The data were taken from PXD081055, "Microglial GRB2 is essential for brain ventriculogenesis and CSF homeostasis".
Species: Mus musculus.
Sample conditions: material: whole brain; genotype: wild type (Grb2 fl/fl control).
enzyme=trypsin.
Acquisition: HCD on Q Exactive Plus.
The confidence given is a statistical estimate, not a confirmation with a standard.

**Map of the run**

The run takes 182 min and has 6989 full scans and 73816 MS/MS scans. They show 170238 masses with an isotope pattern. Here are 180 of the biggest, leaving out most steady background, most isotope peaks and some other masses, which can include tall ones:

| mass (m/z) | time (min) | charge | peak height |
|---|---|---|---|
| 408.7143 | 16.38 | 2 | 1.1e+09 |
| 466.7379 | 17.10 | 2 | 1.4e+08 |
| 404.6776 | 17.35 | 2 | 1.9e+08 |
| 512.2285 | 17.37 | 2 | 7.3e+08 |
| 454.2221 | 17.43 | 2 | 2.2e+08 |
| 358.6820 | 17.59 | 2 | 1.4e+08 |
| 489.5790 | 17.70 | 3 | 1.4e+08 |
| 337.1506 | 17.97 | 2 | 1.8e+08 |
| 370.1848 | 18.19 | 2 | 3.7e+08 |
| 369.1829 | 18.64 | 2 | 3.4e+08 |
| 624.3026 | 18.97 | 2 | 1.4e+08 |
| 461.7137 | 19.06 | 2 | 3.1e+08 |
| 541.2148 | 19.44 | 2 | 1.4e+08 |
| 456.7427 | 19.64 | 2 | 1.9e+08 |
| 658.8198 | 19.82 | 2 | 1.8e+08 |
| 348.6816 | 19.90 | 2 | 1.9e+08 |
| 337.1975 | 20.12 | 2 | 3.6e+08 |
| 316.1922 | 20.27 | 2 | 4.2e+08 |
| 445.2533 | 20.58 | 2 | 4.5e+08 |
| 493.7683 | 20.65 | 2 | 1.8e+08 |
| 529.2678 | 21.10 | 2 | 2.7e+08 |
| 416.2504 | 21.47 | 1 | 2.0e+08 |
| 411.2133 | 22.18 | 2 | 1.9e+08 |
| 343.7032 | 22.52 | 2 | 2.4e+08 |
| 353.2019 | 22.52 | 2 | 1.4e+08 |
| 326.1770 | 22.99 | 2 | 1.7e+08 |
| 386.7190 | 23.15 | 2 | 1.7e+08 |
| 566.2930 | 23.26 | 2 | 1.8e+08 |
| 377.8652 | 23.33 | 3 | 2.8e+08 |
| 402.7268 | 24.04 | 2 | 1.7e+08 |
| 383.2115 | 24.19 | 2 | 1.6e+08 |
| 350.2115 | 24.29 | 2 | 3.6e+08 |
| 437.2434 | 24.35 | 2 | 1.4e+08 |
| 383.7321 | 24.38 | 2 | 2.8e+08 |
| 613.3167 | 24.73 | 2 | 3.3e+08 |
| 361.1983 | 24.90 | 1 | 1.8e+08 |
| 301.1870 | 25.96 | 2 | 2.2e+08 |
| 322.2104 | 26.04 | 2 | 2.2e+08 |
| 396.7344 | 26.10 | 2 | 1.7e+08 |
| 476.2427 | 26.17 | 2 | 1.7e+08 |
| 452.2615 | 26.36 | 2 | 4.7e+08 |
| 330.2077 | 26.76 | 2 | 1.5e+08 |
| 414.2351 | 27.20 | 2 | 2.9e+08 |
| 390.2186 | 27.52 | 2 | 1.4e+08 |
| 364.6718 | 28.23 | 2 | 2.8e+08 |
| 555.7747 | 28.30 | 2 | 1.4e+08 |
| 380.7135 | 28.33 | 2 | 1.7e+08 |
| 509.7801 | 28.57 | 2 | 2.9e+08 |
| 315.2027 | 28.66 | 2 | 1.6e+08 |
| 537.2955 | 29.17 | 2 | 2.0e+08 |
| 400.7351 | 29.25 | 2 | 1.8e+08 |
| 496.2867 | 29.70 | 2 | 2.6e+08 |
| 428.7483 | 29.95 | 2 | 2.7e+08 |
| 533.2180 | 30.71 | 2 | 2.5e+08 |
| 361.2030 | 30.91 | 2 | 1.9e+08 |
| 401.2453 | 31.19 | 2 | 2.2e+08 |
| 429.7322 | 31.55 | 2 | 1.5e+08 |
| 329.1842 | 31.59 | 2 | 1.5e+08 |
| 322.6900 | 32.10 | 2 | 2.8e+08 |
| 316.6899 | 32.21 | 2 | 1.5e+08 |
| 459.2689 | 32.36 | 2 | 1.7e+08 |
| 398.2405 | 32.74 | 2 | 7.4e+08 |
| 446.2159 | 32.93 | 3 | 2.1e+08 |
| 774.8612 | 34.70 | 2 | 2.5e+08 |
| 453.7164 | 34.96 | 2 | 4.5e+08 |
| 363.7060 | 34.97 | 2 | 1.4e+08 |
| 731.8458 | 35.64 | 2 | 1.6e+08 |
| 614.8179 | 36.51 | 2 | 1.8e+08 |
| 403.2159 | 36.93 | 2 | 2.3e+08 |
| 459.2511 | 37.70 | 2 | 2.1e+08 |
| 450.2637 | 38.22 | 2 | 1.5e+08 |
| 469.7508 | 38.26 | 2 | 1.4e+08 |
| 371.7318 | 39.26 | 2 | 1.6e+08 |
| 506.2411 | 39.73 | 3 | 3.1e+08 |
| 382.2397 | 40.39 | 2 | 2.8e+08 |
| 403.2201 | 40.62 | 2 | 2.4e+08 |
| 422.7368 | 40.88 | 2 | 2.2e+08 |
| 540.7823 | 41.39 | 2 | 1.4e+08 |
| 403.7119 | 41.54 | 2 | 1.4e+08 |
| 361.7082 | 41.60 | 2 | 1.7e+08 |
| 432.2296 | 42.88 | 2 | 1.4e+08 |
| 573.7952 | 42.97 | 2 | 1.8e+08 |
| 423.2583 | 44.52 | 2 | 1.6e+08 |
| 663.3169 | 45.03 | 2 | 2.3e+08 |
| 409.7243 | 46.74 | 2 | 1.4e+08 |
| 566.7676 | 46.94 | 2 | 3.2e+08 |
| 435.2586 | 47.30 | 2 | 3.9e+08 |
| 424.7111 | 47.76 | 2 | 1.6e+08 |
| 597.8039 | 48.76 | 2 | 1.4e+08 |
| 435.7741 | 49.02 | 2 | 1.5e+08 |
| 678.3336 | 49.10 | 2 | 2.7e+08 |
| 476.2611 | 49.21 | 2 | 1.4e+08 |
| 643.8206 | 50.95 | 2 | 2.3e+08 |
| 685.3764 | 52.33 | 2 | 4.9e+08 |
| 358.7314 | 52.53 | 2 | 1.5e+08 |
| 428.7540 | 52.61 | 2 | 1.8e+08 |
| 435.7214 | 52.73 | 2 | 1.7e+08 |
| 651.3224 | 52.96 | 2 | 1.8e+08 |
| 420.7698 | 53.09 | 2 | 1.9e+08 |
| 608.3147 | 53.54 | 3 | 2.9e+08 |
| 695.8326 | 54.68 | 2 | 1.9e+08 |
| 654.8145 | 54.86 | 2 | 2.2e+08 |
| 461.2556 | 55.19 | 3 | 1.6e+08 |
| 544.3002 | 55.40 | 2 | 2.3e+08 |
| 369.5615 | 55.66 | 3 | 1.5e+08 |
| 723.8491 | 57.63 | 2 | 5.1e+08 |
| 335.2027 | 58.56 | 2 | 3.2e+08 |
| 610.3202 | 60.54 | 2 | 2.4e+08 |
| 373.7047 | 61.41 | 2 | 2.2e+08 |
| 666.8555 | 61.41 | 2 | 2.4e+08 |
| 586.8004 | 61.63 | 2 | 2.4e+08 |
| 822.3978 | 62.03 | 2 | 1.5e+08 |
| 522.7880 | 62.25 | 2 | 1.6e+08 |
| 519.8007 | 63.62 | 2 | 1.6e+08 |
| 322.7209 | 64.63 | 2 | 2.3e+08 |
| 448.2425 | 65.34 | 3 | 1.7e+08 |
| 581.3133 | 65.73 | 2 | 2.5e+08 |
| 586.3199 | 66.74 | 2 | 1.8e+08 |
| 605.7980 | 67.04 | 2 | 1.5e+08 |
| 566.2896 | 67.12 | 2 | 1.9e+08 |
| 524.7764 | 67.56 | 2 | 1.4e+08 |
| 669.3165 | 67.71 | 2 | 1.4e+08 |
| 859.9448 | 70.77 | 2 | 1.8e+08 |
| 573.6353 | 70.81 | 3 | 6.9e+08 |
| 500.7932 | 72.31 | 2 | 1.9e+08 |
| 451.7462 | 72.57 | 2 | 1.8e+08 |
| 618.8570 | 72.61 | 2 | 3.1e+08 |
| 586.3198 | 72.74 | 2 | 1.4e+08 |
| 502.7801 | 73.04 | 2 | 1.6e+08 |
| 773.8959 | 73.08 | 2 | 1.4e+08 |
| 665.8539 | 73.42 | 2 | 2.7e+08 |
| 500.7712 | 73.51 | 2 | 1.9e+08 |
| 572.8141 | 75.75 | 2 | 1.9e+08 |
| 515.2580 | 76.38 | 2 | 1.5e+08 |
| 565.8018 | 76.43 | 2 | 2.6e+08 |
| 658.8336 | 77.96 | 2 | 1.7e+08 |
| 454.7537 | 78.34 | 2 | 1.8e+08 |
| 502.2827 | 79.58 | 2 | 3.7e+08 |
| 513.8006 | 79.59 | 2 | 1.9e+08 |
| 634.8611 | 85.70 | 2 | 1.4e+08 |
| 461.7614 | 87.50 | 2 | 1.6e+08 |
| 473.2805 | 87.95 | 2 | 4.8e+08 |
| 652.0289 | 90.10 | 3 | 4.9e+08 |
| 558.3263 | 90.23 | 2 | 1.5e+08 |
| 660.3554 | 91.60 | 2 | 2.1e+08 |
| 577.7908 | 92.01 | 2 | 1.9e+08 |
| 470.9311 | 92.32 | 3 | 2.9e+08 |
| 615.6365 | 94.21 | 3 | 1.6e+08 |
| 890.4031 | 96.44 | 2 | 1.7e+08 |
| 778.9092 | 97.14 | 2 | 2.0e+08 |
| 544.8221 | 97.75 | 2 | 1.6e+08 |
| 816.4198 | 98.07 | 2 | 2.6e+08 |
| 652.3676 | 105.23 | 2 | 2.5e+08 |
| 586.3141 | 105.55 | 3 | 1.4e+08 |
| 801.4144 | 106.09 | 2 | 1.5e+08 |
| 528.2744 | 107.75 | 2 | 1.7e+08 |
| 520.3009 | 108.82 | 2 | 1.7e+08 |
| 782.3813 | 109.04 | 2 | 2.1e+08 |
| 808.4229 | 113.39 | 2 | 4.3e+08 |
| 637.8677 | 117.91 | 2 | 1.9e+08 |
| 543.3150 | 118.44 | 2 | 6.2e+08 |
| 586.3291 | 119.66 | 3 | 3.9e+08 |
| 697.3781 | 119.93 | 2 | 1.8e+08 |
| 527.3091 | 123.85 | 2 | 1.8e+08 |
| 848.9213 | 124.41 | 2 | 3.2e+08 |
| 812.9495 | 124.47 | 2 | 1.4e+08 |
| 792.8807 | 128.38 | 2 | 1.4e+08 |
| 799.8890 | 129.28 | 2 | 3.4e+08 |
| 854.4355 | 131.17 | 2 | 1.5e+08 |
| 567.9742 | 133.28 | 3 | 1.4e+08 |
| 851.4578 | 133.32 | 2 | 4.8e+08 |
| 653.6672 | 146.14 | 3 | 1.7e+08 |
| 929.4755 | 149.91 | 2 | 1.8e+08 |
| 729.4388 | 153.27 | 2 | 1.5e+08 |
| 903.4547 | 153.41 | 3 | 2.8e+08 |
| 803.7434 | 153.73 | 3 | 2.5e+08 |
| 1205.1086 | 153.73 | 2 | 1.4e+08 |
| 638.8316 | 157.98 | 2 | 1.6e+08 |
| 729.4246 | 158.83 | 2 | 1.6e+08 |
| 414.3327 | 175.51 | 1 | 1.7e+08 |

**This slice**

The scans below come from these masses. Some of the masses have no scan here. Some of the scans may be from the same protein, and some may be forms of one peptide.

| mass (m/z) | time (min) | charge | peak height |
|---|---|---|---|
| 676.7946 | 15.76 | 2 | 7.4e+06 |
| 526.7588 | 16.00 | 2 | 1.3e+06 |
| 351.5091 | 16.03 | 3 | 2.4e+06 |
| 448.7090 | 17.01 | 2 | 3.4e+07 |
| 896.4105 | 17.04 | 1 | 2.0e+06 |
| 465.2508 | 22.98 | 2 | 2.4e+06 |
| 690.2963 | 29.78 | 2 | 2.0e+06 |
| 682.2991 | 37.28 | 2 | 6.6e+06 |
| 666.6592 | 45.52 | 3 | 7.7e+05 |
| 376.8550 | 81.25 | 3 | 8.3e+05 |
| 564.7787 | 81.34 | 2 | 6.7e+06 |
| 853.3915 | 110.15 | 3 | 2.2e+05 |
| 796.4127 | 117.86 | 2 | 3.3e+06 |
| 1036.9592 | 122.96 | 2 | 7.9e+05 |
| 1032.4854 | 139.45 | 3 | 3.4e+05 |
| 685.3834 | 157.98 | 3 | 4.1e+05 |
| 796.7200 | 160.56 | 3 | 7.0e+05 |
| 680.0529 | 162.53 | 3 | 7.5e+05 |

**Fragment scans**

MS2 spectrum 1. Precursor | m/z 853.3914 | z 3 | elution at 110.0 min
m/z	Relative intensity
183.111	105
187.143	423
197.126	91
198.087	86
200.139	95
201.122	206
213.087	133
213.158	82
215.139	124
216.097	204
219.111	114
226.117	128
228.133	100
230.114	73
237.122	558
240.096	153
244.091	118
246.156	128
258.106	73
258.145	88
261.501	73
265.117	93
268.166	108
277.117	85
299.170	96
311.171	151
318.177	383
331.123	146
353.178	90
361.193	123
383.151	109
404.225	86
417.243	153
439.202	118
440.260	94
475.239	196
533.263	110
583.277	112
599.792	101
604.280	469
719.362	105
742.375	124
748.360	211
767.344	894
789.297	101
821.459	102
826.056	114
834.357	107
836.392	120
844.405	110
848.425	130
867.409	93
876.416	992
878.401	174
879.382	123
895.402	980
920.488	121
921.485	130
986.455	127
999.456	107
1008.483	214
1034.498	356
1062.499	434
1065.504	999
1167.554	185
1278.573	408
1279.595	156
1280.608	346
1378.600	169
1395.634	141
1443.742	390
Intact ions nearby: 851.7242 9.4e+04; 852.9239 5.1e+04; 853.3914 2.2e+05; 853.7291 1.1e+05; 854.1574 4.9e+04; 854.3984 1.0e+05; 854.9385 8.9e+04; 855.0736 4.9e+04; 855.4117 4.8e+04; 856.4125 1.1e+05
Top candidate: TVERDFQWTDNTGLQYENWR, probability 99%
Fragment ions:
y2 361.193
y3 475.239
y4 604.280
y5 767.344
y6 895.402
y7 1008.483
y8 1065.504
y8^2 533.263
y10 1280.608
y11 1395.634
b2 201.122
b6 748.360
b7 876.416
b8 1062.499
b10 1278.573
y6-H2O^2 439.202
y11-NH3 1378.600
b2-H2O 183.111
b5-H2O 583.277
a7 848.425
a8 1034.498
int. NT-H2O 198.087
int. NT 216.097
int. EN 244.091
int. GLQ 299.170
int. TDN 331.123

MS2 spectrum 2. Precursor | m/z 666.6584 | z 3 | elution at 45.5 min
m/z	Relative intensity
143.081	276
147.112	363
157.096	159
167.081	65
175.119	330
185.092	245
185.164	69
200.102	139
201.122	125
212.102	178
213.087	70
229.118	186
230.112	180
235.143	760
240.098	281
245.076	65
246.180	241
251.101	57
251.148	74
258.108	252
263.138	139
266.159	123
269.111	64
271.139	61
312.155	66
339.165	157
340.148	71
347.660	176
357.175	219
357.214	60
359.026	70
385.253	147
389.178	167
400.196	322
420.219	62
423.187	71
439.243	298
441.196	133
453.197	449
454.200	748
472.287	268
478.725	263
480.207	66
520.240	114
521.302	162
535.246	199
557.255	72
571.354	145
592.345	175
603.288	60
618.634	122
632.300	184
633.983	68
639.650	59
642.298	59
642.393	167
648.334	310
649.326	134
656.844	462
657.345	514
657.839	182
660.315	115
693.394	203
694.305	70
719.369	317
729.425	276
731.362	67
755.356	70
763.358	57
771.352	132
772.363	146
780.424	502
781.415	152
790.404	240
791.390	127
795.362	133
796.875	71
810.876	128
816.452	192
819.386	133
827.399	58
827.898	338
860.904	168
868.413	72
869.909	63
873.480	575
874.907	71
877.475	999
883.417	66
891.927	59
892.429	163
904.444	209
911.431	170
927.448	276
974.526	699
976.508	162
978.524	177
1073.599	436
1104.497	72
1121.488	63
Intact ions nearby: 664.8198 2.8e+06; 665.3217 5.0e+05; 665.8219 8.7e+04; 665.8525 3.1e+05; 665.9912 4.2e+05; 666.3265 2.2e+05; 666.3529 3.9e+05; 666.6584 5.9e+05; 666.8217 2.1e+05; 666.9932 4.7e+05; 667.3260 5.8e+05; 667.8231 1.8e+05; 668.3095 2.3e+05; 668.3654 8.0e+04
Top candidate: YVHKDETM[Oxidation]TPSTAFQVK, probability 99%
Fragment ions:
y1 147.112
y2 246.180
y4 521.302
y5 592.345
y6 693.394
y7 780.424
y8 877.475
y8^2 439.243
y9 978.524
y15^2 868.413
b2 263.138
b3 400.196
b6 772.363
b9 1121.488
y3-NH3 357.214
a2 235.143
int. PSTAFQ 632.300
Looks chimeric with: QEVTGSSAVSPIR (2+, m/z 665.85): y1 175.119, b2 258.108, b3 357.175, y3 385.253, y4 472.287, y5 571.354, y6 642.393, y7 729.425, y8 816.452, y9 873.480, y10 974.526, y11 1073.599

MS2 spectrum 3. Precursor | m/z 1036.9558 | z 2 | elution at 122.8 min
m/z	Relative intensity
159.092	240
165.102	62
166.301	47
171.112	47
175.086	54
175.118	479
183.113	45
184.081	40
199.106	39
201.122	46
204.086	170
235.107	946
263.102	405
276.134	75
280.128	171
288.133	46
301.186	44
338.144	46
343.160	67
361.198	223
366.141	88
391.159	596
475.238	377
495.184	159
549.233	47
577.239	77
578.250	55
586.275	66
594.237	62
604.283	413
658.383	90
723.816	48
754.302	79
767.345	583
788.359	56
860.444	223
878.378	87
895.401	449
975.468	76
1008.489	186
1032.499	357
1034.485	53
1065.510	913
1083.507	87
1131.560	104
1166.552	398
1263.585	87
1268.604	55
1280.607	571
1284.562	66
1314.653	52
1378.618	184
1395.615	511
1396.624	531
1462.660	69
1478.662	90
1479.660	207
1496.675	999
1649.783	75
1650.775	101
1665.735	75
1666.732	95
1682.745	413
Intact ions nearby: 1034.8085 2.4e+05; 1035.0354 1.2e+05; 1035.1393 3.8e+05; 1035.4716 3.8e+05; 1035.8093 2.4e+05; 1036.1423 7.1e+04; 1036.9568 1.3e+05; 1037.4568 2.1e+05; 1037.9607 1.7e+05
Against scan 1, this peptide measures about 485.26 Da lighter. Shared peaks include scan 1's y3, y4, y5, y6, y7, y8, y10 and y11. Moved by the same mass: scan 1's b6 to 263.102 (b2 here), b7 to 391.159 (b3 here), b8 to 577.239 (b4 here).
Top candidate: DFQWTDNTGLQYENWR, probability 99%
Fragment ions:
y1 175.118
y2 361.198
y3 475.238
y4 604.283
y5 767.345
y6 895.401
y7 1008.489
y8 1065.510
y9 1166.552
y10 1280.607
y11 1395.615
y12 1496.675
y13 1682.745
b2 263.102
b3 391.159
b4 577.239
y4-H2O 586.275
y6-NH3 878.378
y10-NH3 1263.585
y11-NH3 1378.618
y12-H2O 1478.662
y12-NH3 1479.660
y13-NH3 1665.735
a2 235.107
int. GL 171.112
int. FQ 276.134
int. WT 288.133
Imm-W 159.092
y11 iso1 1396.624
y13-NH3 iso1 1666.732

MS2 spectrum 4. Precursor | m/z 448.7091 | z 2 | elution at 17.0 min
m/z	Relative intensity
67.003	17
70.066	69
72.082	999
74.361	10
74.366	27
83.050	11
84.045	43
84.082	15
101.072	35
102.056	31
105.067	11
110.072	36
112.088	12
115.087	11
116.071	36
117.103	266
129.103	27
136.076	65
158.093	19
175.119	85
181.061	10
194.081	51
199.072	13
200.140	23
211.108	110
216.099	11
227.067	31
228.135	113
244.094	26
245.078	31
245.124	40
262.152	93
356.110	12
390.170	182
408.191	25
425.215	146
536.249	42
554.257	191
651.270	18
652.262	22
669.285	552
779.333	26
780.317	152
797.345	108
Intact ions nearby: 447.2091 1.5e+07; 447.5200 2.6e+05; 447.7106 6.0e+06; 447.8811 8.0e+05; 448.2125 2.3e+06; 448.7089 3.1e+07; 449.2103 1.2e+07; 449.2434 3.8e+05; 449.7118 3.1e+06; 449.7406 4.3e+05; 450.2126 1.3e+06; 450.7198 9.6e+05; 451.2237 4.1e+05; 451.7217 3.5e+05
Top candidate: VQDEYSR, probability 99%
Fragment ions:
y1 175.119
y2 262.152
y3 425.215
y4 554.257
y5 669.285
y6 797.345
b2 228.135
y1-NH3 158.093
y2-NH3 245.124
y3-NH3 408.191
y4-H2O 536.249
y5-H2O 651.270
y5-NH3 652.262
y6-H2O 779.333
y6-NH3 780.317
y6-H2O^2 390.170
b2-NH3 211.108
a2 200.140
int. QD-CO 216.099
int. DE-H2O 227.067
int. QD 244.094
int. DE 245.078
Imm-V 72.082
Imm-E-H2O 84.045
Imm-Q 101.072
Imm-E 102.056
Imm-R-NH3 112.088
Imm-Y 136.076

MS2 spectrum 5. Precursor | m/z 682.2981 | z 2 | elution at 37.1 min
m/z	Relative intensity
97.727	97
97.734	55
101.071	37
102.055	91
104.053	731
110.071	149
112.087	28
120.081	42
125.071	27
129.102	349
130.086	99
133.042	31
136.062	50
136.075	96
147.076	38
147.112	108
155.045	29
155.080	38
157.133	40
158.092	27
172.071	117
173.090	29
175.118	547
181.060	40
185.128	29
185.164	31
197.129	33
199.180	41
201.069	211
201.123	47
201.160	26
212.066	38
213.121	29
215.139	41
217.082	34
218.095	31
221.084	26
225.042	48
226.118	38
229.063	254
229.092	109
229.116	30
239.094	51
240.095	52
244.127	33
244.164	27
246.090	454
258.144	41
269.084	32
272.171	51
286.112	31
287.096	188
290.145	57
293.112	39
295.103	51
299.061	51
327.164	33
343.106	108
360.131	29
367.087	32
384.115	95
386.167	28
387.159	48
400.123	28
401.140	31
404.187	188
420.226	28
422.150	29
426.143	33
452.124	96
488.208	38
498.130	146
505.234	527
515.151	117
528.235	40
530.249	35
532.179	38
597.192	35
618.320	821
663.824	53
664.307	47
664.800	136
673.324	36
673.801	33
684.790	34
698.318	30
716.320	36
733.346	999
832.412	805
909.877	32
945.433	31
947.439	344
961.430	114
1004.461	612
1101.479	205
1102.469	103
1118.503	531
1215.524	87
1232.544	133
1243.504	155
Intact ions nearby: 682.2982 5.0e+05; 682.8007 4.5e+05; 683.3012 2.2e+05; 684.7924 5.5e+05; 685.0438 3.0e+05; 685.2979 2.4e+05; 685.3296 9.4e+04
Top candidate: MNNGDVDLTNDR, probability 99%
Fragment ions:
y1 175.118
y2 290.145
y3 404.187
y4 505.234
y5 618.320
y6 733.346
y7 832.412
y8 947.439
y9 1004.461
y10 1118.503
y11 1232.544
b2 246.090
b3 360.131
b5 532.179
y1-NH3 158.092
y3-NH3 387.159
y4-NH3 488.208
y6-NH3 716.320
y10-NH3 1101.479
y11-NH3 1215.524
b2-NH3 229.063
b3-NH3 343.106
b4-NH3 400.123
b5-NH3 515.151
a2 218.095
int. NG 172.071
int. LT-H2O 197.129
int. DL-CO 201.123
int. LT 215.139
int. NN 229.092
int. DL 229.116
int. NNG 286.112
int. NGD 287.096
int. NGDV 386.167
int. NNGD 401.140
Imm-M 104.053
Imm-R-NH3 112.087

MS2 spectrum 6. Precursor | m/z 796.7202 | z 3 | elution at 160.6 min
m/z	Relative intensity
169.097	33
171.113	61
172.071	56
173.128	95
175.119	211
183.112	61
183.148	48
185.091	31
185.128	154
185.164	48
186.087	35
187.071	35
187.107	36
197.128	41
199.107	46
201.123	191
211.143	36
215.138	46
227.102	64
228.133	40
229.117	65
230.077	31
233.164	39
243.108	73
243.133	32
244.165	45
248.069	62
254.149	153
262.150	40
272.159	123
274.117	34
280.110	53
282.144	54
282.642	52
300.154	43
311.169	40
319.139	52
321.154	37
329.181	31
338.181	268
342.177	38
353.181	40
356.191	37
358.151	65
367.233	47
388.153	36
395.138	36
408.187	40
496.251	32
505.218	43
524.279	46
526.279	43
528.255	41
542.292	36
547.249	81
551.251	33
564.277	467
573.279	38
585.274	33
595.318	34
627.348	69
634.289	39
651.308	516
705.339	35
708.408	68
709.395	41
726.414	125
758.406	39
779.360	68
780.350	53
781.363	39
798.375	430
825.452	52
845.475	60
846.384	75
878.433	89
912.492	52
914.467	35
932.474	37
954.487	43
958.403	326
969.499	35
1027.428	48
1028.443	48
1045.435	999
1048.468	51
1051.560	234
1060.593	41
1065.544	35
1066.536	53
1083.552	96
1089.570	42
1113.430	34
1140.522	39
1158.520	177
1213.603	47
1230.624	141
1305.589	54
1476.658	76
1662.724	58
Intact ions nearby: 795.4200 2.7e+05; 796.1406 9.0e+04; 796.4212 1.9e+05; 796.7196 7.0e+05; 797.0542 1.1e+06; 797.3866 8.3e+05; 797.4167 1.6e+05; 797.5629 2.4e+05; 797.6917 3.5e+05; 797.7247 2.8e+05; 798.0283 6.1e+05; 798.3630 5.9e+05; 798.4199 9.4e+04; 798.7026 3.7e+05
Top candidate: ALSLGGQVWGNFLSC[Carbamidomethyl]FSPEYR, probability 99%
Fragment ions:
y1 175.119
y2 338.181
y4 564.277
y4^2 282.642
y5 651.308
y6 798.375
y7 958.403
y8 1045.435
y9 1158.520
y10 1305.589
y12 1476.658
y13 1662.724
b2 185.128
b3 272.159
b7 627.348
b8 726.414
b9 912.492
b11 1083.552
b12 1230.624
y2-NH3 321.154
y4-NH3 547.249
y5-NH3 634.289
y8-H2O 1027.428
y9-H2O 1140.522
b3-H2O 254.149
b4-H2O 367.233
b8-H2O 708.408
b11-H2O 1065.544
b11-NH3 1066.536
b12-NH3 1213.603
a3 244.165
int. LG 171.113
int. GN 172.071
int. LS-CO 173.128
int. LS-H2O 183.112
int. SP 185.091
int. GQ 186.087
int. PE-CO 199.107
int. LS 201.123
int. PE 227.102
int. QV 228.133
int. GGQ 243.108
int. SC[Carbamidomethyl] 248.069
int. GNF 319.139
int. GGQV 342.177
int. LGGQ 356.191
int. WGN 358.151
int. SC[Carbamidomethyl]F 395.138
int. WGNF 505.218

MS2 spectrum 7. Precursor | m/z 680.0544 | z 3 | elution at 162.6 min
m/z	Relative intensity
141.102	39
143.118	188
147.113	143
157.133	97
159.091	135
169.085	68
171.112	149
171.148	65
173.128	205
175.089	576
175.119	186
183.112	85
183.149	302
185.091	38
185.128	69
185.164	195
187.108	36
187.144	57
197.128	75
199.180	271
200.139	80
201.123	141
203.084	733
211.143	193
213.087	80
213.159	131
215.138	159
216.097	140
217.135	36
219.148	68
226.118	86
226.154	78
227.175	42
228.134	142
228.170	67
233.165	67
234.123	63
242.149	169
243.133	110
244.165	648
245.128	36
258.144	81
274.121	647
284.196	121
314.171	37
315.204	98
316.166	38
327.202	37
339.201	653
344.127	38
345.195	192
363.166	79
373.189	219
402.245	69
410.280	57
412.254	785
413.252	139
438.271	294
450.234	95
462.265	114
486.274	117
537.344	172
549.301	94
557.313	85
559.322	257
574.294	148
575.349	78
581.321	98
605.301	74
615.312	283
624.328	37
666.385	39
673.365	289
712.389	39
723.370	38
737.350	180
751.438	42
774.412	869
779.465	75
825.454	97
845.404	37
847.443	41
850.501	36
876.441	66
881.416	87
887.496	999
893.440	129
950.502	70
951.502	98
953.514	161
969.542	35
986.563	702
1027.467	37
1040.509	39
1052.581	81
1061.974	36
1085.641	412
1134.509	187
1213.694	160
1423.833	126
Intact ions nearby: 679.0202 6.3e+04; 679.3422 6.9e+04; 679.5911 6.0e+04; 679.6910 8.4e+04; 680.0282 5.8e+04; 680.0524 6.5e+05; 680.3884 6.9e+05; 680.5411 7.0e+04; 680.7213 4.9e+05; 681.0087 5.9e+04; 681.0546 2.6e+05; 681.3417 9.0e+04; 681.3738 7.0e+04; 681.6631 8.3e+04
Top candidate: AMAVLEPLQVVITNFPAPK, probability 99%
Fragment ions:
y1 147.113
y2 244.165
y3 315.204
y4 412.254
y5 559.322
y6 673.365
y7 774.412
y8 887.496
y9 986.563
y10 1085.641
y11 1213.694
y13 1423.833
b2 203.084
b3 274.121
b4 373.189
b5 486.274
b6 615.312
b8 825.454
b9 953.514
b10 1052.581
y2-H2O 226.154
y9-NH3 969.542
a2 175.089
a4 345.195
int. AV-CO 143.118
int. AV 171.112
int. PL-CO 183.149
int. VL-CO 185.164
int. IT-CO 187.144
int. IT-H2O 197.128
int. QV-CO 200.139
int. PL 211.143
int. VL 213.159
int. IT 215.138
int. TN 216.097
int. FP-CO 217.135
int. QV 228.134
int. LQ 242.149
int. LE 243.133
int. FP 245.128
int. AVL 284.196
int. FPA 316.166
int. QVV 327.202
int. PLQ 339.201
int. TNF 363.166
int. PLQV 438.271

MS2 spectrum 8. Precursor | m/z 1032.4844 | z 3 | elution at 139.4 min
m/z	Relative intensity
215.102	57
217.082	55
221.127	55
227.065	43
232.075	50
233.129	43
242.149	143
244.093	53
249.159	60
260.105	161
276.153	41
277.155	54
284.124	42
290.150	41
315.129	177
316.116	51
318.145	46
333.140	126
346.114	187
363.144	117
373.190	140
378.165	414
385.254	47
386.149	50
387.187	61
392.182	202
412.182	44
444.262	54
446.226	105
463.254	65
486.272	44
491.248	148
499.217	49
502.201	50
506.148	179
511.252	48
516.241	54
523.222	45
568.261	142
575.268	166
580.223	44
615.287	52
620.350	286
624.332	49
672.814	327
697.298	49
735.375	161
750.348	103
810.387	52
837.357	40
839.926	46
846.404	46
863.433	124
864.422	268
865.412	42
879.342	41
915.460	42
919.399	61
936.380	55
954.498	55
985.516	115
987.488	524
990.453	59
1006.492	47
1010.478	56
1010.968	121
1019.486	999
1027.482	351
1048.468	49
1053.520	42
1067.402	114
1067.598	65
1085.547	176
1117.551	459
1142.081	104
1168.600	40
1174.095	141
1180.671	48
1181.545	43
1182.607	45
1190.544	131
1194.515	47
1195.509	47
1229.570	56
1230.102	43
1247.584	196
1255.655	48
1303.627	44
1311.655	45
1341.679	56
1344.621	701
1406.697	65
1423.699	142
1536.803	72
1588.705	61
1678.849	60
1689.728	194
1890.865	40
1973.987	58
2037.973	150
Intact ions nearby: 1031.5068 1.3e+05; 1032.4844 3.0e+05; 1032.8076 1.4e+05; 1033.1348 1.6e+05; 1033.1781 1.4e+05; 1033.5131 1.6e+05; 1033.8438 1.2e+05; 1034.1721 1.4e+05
Top candidate: C[Carbamidomethyl]ANC[Carbamidomethyl]PYLGMPAFKPGEQVLLSNSNLQDA picked at isotope +1, probability 55% or C[Carbamidomethyl]ANC[Carbamidomethyl]PYLGMPAFKPGEQVLLSN[Deamidated]SNLQDA, probability 20% or C[Carbamidomethyl]ANC[Carbamidomethyl]PYLGMPAFKPGEQVLLSNSN[Deamidated]LQDA, probability 15%
Either deamidation, or the instrument picked a heavier isotope.
Fragment ions, taking the likeliest candidate:
y3 333.140
y4 446.226
b2 232.075
b3 346.114
b4 506.148
b7 879.342
b8 936.380
b9 1067.402
b18^2 1010.968
y3-H2O 315.129
y3-NH3 316.116
y26-NH3^2 1423.699

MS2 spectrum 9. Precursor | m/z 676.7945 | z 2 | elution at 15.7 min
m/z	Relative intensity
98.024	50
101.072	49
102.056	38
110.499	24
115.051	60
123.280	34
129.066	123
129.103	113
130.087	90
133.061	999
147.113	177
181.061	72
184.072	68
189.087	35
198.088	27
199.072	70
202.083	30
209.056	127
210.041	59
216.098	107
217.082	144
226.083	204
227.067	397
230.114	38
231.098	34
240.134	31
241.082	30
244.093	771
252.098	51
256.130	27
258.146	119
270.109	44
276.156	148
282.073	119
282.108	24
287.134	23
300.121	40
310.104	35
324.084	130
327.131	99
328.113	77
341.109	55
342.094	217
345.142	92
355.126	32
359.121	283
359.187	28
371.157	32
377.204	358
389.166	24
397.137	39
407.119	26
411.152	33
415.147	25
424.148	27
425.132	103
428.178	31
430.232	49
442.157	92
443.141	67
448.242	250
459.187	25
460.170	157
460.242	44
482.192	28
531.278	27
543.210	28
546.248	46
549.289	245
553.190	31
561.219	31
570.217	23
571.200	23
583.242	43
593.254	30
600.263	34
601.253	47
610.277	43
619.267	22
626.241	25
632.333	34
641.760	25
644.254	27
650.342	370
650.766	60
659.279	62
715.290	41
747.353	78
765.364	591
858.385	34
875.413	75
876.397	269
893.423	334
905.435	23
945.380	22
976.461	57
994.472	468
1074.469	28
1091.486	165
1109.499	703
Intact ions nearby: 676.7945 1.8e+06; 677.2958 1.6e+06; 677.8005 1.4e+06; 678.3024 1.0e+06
Top candidate: DQDTQDTTATEK, probability 99%
Fragment ions:
y1 147.113
y2 276.156
y3 377.204
y4 448.242
y5 549.289
y6 650.342
y7 765.364
y8 893.423
y9 994.472
y10 1109.499
b2 244.093
b3 359.121
b4 460.170
y1-H2O 129.103
y1-NH3 130.087
y2-H2O 258.146
y4-H2O 430.232
y5-H2O 531.278
y6-H2O 632.333
y7-H2O 747.353
y8-H2O 875.413
y8-NH3 876.397
y9-H2O 976.461
y10-H2O 1091.486
y10-H2O^2 546.248
y11-H2O^2 610.277
b2-H2O 226.083
b2-NH3 227.067
b3-H2O 341.109
b3-NH3 342.094
b4-H2O 442.157
b4-NH3 443.141
b5-H2O 570.217
b5-NH3 571.200
a2 216.098
int. DT-CO 189.087
int. DT-H2O 199.072
int. DT 217.082
int. TQ 230.114
int. TE 231.098
int. QDT-H2O 327.131
int. QDT 345.142
int. DTTA 389.166
Imm-Q 101.072
Imm-E 102.056

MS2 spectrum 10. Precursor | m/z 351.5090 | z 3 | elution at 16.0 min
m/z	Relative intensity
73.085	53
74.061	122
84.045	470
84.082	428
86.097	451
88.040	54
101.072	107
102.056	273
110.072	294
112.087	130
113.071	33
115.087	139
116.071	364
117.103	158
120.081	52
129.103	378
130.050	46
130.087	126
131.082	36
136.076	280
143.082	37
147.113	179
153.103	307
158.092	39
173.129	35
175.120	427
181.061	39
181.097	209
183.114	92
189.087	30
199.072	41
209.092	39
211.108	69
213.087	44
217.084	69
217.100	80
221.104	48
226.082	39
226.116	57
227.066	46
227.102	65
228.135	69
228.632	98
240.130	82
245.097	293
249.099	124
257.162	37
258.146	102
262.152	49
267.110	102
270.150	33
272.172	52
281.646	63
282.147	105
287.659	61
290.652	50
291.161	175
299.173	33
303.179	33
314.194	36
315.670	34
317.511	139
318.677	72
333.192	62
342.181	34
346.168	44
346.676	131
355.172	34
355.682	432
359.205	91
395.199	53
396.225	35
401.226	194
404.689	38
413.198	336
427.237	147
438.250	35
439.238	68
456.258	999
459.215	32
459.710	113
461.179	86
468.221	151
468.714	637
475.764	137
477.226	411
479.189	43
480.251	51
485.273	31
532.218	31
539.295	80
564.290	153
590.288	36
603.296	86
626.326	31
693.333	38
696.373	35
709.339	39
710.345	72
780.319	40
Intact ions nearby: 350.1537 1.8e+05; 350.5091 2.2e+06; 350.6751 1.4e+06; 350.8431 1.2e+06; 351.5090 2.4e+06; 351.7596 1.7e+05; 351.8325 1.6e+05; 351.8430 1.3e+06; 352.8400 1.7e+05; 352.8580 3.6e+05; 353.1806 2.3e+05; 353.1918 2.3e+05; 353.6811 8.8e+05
Top candidate: VQDEYSRR, probability 99%
Fragment ions:
y1 175.120
y4^2 291.161
y5^2 355.682
y6^2 413.198
y7^2 477.226
b2 228.135
y1-NH3 158.092
y2-NH3 314.194
y3-NH3 401.226
y4-NH3 564.290
y5-NH3 693.333
y5-H2O^2 346.676
y6-NH3^2 404.689
y7-H2O^2 468.221
y7-NH3^2 468.714
b2-NH3 211.108
Imm-E-H2O 84.045
Imm-D 88.040
Imm-Q 101.072
Imm-E 102.056
Imm-R-NH3 112.087
Imm-Y 136.076

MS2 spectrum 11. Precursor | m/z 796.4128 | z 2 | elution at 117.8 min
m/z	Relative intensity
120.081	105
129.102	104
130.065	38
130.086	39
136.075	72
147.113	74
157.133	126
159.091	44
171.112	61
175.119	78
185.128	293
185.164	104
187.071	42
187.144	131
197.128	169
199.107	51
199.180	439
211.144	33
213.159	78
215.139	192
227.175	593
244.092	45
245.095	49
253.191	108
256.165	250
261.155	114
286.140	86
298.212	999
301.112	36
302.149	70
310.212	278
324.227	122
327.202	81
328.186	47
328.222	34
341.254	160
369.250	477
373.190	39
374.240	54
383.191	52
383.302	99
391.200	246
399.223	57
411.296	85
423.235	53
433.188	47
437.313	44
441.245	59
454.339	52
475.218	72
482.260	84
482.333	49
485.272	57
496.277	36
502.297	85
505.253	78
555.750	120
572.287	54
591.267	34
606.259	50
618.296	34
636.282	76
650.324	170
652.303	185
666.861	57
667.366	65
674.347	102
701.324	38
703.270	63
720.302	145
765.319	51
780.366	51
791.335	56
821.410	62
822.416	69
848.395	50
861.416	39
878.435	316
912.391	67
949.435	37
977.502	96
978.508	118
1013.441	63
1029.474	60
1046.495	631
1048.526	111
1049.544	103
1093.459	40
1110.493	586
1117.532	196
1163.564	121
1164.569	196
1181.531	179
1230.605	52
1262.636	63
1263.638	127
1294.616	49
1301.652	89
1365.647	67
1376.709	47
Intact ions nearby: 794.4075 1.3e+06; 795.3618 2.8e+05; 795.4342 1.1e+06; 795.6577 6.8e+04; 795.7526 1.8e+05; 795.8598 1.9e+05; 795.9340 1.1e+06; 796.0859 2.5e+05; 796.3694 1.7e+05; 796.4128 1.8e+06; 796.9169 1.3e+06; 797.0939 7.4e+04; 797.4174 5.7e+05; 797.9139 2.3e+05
Top candidate: ILALAPTFEMNPM[Oxidation]K, probability 99%
Fragment ions:
y1 147.113
y3 391.200
y5 636.282
y6 765.319
y7 912.391
y8 1013.441
y9 1110.493
y9^2 555.750
y10 1181.531
y10^2 591.267
y11 1294.616
y12 1365.647
b2 227.175
b3 298.212
b4 411.296
b5 482.333
y1-H2O 129.102
y1-NH3 130.086
y3-CH4SO 327.202
y3-H2O 373.190
y4-CH4SO 441.245
y5-CH4SO 572.287
y6-CH4SO 701.324
y7-CH4SO 848.395
y9-CH4SO 1046.495
y9-NH3 1093.459
y10-CH4SO 1117.532
y12-CH4SO 1301.652
a2 199.180
a4 383.302
a5 454.339
int. ALA 256.165
int. LALA 369.250
int. PTFE 475.218
int. PTFEM 606.259
int. PTFEMN 720.302
Imm-F 120.081

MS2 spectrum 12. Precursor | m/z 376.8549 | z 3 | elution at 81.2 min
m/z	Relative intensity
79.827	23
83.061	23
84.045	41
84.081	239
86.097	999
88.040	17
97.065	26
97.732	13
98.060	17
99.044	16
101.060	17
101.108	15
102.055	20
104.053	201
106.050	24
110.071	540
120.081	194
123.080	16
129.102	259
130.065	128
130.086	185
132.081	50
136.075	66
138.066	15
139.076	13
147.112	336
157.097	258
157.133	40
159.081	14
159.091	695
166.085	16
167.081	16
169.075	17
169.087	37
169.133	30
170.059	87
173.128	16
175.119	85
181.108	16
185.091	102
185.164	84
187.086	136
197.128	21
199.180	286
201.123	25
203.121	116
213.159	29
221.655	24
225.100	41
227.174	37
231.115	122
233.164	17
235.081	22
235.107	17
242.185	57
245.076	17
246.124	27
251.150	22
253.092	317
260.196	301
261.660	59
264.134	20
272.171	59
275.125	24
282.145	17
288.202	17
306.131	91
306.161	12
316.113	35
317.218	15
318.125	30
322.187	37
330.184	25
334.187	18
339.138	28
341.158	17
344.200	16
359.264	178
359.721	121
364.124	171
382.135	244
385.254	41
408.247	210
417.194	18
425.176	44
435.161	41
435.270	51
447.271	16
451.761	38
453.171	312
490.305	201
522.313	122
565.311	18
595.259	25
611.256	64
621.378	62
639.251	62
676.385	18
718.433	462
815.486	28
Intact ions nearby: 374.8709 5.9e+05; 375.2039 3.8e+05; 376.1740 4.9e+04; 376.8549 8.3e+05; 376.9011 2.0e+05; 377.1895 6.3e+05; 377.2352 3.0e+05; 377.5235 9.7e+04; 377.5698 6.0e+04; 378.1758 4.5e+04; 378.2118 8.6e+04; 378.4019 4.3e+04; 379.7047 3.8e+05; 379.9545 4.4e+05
Top candidate: HDEAWMVLK, probability 99%
Fragment ions:
y1 147.112
y2 260.196
y3 359.264
y4 490.305
y5 676.385
b2 253.092
b3 382.135
b4 453.171
b5 639.251
y1-H2O 129.102
y1-NH3 130.086
y2-H2O 242.185
y5-NH3^2 330.184
b2-H2O 235.081
b3-H2O 364.124
b4-H2O 435.161
a2 225.100
a4 425.176
a5 611.256
int. VL-CO 185.164
int. MV-CO 203.121
int. VL 213.159
int. MV 231.115
int. DE 245.076
int. DEA 316.113
int. WM 318.125
int. MVL 344.200
int. WMV 417.194
Imm-E-H2O 84.045
Imm-K-NH3 84.081
Imm-L/I 86.097
Imm-D 88.040
Imm-K 101.108
Imm-E 102.055
Imm-M 104.053
Imm-H 110.071
Imm-W 159.091
Looks chimeric with: LISPPVHLPR (3+, m/z 376.90): y1 175.119, b2 227.174, y2 272.171, y3 385.254, y4 522.313, y5 621.378, y6 718.433, y7 815.486

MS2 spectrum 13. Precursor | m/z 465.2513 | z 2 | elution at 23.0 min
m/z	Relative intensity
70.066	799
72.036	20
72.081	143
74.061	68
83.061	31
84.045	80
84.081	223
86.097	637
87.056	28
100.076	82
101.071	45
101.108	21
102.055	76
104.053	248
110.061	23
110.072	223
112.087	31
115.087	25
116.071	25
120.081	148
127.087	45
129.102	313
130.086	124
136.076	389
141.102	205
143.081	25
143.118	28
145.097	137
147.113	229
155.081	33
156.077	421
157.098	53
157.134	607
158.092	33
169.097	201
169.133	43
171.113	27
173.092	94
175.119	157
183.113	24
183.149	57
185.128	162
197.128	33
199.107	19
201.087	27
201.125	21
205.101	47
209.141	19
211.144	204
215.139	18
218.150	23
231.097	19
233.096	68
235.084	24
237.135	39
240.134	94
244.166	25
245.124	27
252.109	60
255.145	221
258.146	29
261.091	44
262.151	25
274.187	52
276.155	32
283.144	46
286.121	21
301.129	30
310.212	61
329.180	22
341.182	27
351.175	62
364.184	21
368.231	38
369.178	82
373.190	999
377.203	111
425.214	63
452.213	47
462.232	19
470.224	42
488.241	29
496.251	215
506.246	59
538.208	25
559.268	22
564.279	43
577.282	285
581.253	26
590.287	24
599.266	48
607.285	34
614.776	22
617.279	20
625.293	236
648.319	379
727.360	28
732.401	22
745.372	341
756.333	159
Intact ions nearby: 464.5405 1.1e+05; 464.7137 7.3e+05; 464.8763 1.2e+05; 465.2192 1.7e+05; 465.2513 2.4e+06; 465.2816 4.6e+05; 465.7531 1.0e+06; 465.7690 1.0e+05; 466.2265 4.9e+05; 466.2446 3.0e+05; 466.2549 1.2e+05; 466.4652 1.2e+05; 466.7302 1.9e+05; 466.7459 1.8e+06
Top candidate: ALPAAETEK, probability 99%
Fragment ions:
y1 147.113
y2 276.155
y3 377.203
y4 506.246
y5 577.282
y6 648.319
y7 745.372
y7^2 373.190
b2 185.128
y1-H2O 129.102
y1-NH3 130.086
y2-H2O 258.146
y5-H2O 559.268
y7-H2O 727.360
y7-H2O^2 364.184
a2 157.134
int. AA-CO 115.087
int. PA-CO 141.102
int. AA 143.081
int. PA 169.097
int. AE-CO 173.092
int. LP-CO 183.149
int. AE 201.087
int. LP 211.144
int. ET 231.097
int. PAA 240.134
int. PAAE 369.178
int. PAAET 470.224
int. PAAETE 599.266
Imm-P 70.066
Imm-T 74.061
Imm-E-H2O 84.045
Imm-K-NH3 84.081
Imm-L/I 86.097
Imm-K 101.108
Imm-E 102.055

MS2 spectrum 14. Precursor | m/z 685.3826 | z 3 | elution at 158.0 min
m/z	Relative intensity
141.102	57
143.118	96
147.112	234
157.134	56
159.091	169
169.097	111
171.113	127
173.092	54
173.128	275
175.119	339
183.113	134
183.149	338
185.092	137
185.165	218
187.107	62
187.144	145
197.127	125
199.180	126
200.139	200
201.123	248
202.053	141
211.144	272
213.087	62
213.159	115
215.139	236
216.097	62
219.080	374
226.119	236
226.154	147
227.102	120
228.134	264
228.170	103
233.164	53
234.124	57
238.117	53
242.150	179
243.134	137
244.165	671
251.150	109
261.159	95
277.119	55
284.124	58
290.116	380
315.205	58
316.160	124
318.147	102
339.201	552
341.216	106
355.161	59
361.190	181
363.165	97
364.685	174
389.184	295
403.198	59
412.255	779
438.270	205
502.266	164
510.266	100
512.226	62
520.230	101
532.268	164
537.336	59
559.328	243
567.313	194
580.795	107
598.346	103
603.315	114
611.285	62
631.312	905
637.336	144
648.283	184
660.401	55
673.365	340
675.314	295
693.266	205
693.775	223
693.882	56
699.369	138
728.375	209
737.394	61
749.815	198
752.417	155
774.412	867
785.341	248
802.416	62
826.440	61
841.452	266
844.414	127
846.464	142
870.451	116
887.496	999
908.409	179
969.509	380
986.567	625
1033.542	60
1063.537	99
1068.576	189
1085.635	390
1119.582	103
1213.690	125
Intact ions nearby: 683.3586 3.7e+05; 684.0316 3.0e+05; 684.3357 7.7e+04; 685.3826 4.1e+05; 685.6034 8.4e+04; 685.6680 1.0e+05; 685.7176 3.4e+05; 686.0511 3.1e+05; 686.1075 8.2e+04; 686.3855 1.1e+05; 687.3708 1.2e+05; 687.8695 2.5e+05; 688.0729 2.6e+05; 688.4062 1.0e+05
Relative to scan 7, this peptide measures about 15.98 Da heavier. The peaks in common include scan 7's y4, y5, y6, y7, y8, y9, y10 and y11. Moved by the same mass: scan 7's b4 to 389.184, b5 to 502.266, b6 to 631.312, b8 to 841.452, b9 to 969.509.
Top candidate: AM[Oxidation]AVLEPLQVVITNFPAPK, probability 99%
Fragment ions:
y1 147.112
y2 244.165
y3 315.205
y4 412.255
y5 559.328
y6 673.365
y7 774.412
y8 887.496
y9 986.567
y10 1085.635
y11 1213.690
b2 219.080
b3 290.116
b4 389.184
b5 502.266
b6 631.312
b7 728.375
b8 841.452
b9 969.509
b10 1068.576
y2-H2O 226.154
y11-H2O^2 598.346
b3-CH4SO 226.119
b5-CH4SO 438.270
b6-CH4SO 567.313
a4 361.190
a6 603.315
int. PA-CO 141.102
int. AV-CO 143.118
int. PA 169.097
int. AV 171.113
int. PL-CO 183.149
int. VL-CO 185.165
int. IT-CO 187.144
int. IT-H2O 197.127
int. QV-CO 200.139
int. PL 211.144
int. VL 213.159
int. IT 215.139
int. TN 216.097
int. EP 227.102
int. QV 228.134
int. LQ 242.150
int. LE 243.134
int. M[Oxidation]AV 318.147
int. PLQ 339.201
int. LQV 341.216
int. TNF 363.165
int. PLQVV 537.336

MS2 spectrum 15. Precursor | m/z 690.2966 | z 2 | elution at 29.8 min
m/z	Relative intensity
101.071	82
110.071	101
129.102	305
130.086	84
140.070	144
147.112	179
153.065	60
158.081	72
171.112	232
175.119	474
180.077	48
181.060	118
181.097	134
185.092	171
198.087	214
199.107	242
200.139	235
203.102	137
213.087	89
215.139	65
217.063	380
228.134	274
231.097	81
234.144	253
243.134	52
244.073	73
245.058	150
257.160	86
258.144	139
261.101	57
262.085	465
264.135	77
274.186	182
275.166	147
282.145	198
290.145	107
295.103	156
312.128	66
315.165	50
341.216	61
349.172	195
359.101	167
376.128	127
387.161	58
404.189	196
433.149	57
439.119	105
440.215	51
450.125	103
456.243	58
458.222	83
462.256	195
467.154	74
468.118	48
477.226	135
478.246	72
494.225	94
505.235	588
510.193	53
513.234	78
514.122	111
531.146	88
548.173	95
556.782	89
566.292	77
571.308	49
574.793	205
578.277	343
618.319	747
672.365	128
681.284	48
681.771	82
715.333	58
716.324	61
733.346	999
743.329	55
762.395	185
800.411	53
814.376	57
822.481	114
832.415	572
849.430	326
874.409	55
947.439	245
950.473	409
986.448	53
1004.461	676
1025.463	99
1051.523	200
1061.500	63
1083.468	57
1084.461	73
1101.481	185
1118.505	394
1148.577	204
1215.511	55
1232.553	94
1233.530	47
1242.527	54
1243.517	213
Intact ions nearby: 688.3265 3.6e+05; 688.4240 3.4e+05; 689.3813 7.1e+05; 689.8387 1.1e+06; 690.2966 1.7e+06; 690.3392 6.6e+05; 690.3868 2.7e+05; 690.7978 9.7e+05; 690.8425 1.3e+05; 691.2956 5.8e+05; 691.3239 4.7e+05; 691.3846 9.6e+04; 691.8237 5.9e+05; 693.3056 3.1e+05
Against scan 5, this peptide measures about 16.00 Da heavier. Recurring here: that scan's y4, y5, y6, y7, y8, y9, y10 and y11. Moved by the same mass: that scan's b2 to 262.085, b3 to 376.128, b5 to 548.173.
Top candidate: M[Oxidation]NNGDVDLTNDR, probability 99%
Fragment ions:
y1 175.119
y2 290.145
y3 404.189
y4 505.235
y5 618.319
y6 733.346
y7 832.415
y8 947.439
y9 1004.461
y10 1118.505
y11 1232.553
b2 262.085
b3 376.128
b4 433.149
b5 548.173
y3-NH3 387.161
y6-H2O 715.333
y6-NH3 716.324
y9-H2O 986.448
y9-NH3^2 494.225
y10-NH3 1101.481
y11-NH3 1215.511
b2-CH4SO 198.087
b2-H2O 244.073
b2-NH3 245.058
b3-CH4SO 312.128
b3-NH3 359.101
b5-NH3 531.146
precursor-H2O^2 681.284
int. LT 215.139
Looks chimeric with: ETPTTSAITSDQK (2+, m/z 689.84): y1 147.112, b2 231.097, y4 477.226, y5 578.277, y7 762.395, y8 849.430, y9 950.473, y10 1051.523, y11 1148.577

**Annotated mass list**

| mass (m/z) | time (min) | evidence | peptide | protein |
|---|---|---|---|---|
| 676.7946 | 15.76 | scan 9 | DQDTQDTTATEK | Ncan |
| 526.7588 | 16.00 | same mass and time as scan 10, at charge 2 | VQDEYSRR | Sv2a |
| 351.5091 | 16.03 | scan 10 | VQDEYSRR | Sv2a |
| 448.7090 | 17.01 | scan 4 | VQDEYSR | Sv2a |
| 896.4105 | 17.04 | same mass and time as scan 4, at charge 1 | VQDEYSR | Sv2a |
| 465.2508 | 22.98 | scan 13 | ALPAAETEK | Nudcd3 |
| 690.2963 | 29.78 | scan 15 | M[Oxidation]NNGDVDLTNDR | Cntn1 |
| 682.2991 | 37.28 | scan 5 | MNNGDVDLTNDR | Cntn1 |
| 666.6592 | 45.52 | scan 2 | YVHKDETM[Oxidation]TPSTAFQVK | Cntn1 |
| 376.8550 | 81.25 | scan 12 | HDEAWMVLK | Sv2a |
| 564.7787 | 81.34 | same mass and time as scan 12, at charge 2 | HDEAWMVLK | Sv2a |
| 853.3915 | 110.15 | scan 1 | TVERDFQWTDNTGLQYENWR | Ncan |
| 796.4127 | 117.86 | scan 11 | ILALAPTFEMNPM[Oxidation]K | Cntn1 |
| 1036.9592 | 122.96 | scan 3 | DFQWTDNTGLQYENWR | Ncan |
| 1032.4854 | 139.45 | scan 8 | C[Carbamidomethyl]ANC[Carbamidomethyl]PYLGMPAFKPGEQVLLSNSNLQDA picked at isotope +1 (uncertain) | Ciapin1 |
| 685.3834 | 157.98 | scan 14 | AM[Oxidation]AVLEPLQVVITNFPAPK | Qars1 |
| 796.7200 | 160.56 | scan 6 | ALSLGGQVWGNFLSC[Carbamidomethyl]FSPEYR | Sv2a |
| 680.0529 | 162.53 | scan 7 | AMAVLEPLQVVITNFPAPK | Qars1 |

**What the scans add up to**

- Scans 1, 3 and 9: 3 peptides of Neurocan core protein (Ncan, P55066). These scans cover residues 23-34 and 1103-1122 of its 1268 residues.
- Scans 2, 5, 11 and 15: 3 peptides of Contactin-1 (Cntn1, P12960). These scans cover residues 79-90, 408-421 and 769-785 of its 1020 residues.
- Scans 4, 6, 10 and 12: 4 peptides of Synaptic vesicle glycoprotein 2A (Sv2a, Q9JIS5). These scans cover residues 37-44, 367-375 and 424-444 of its 742 residues.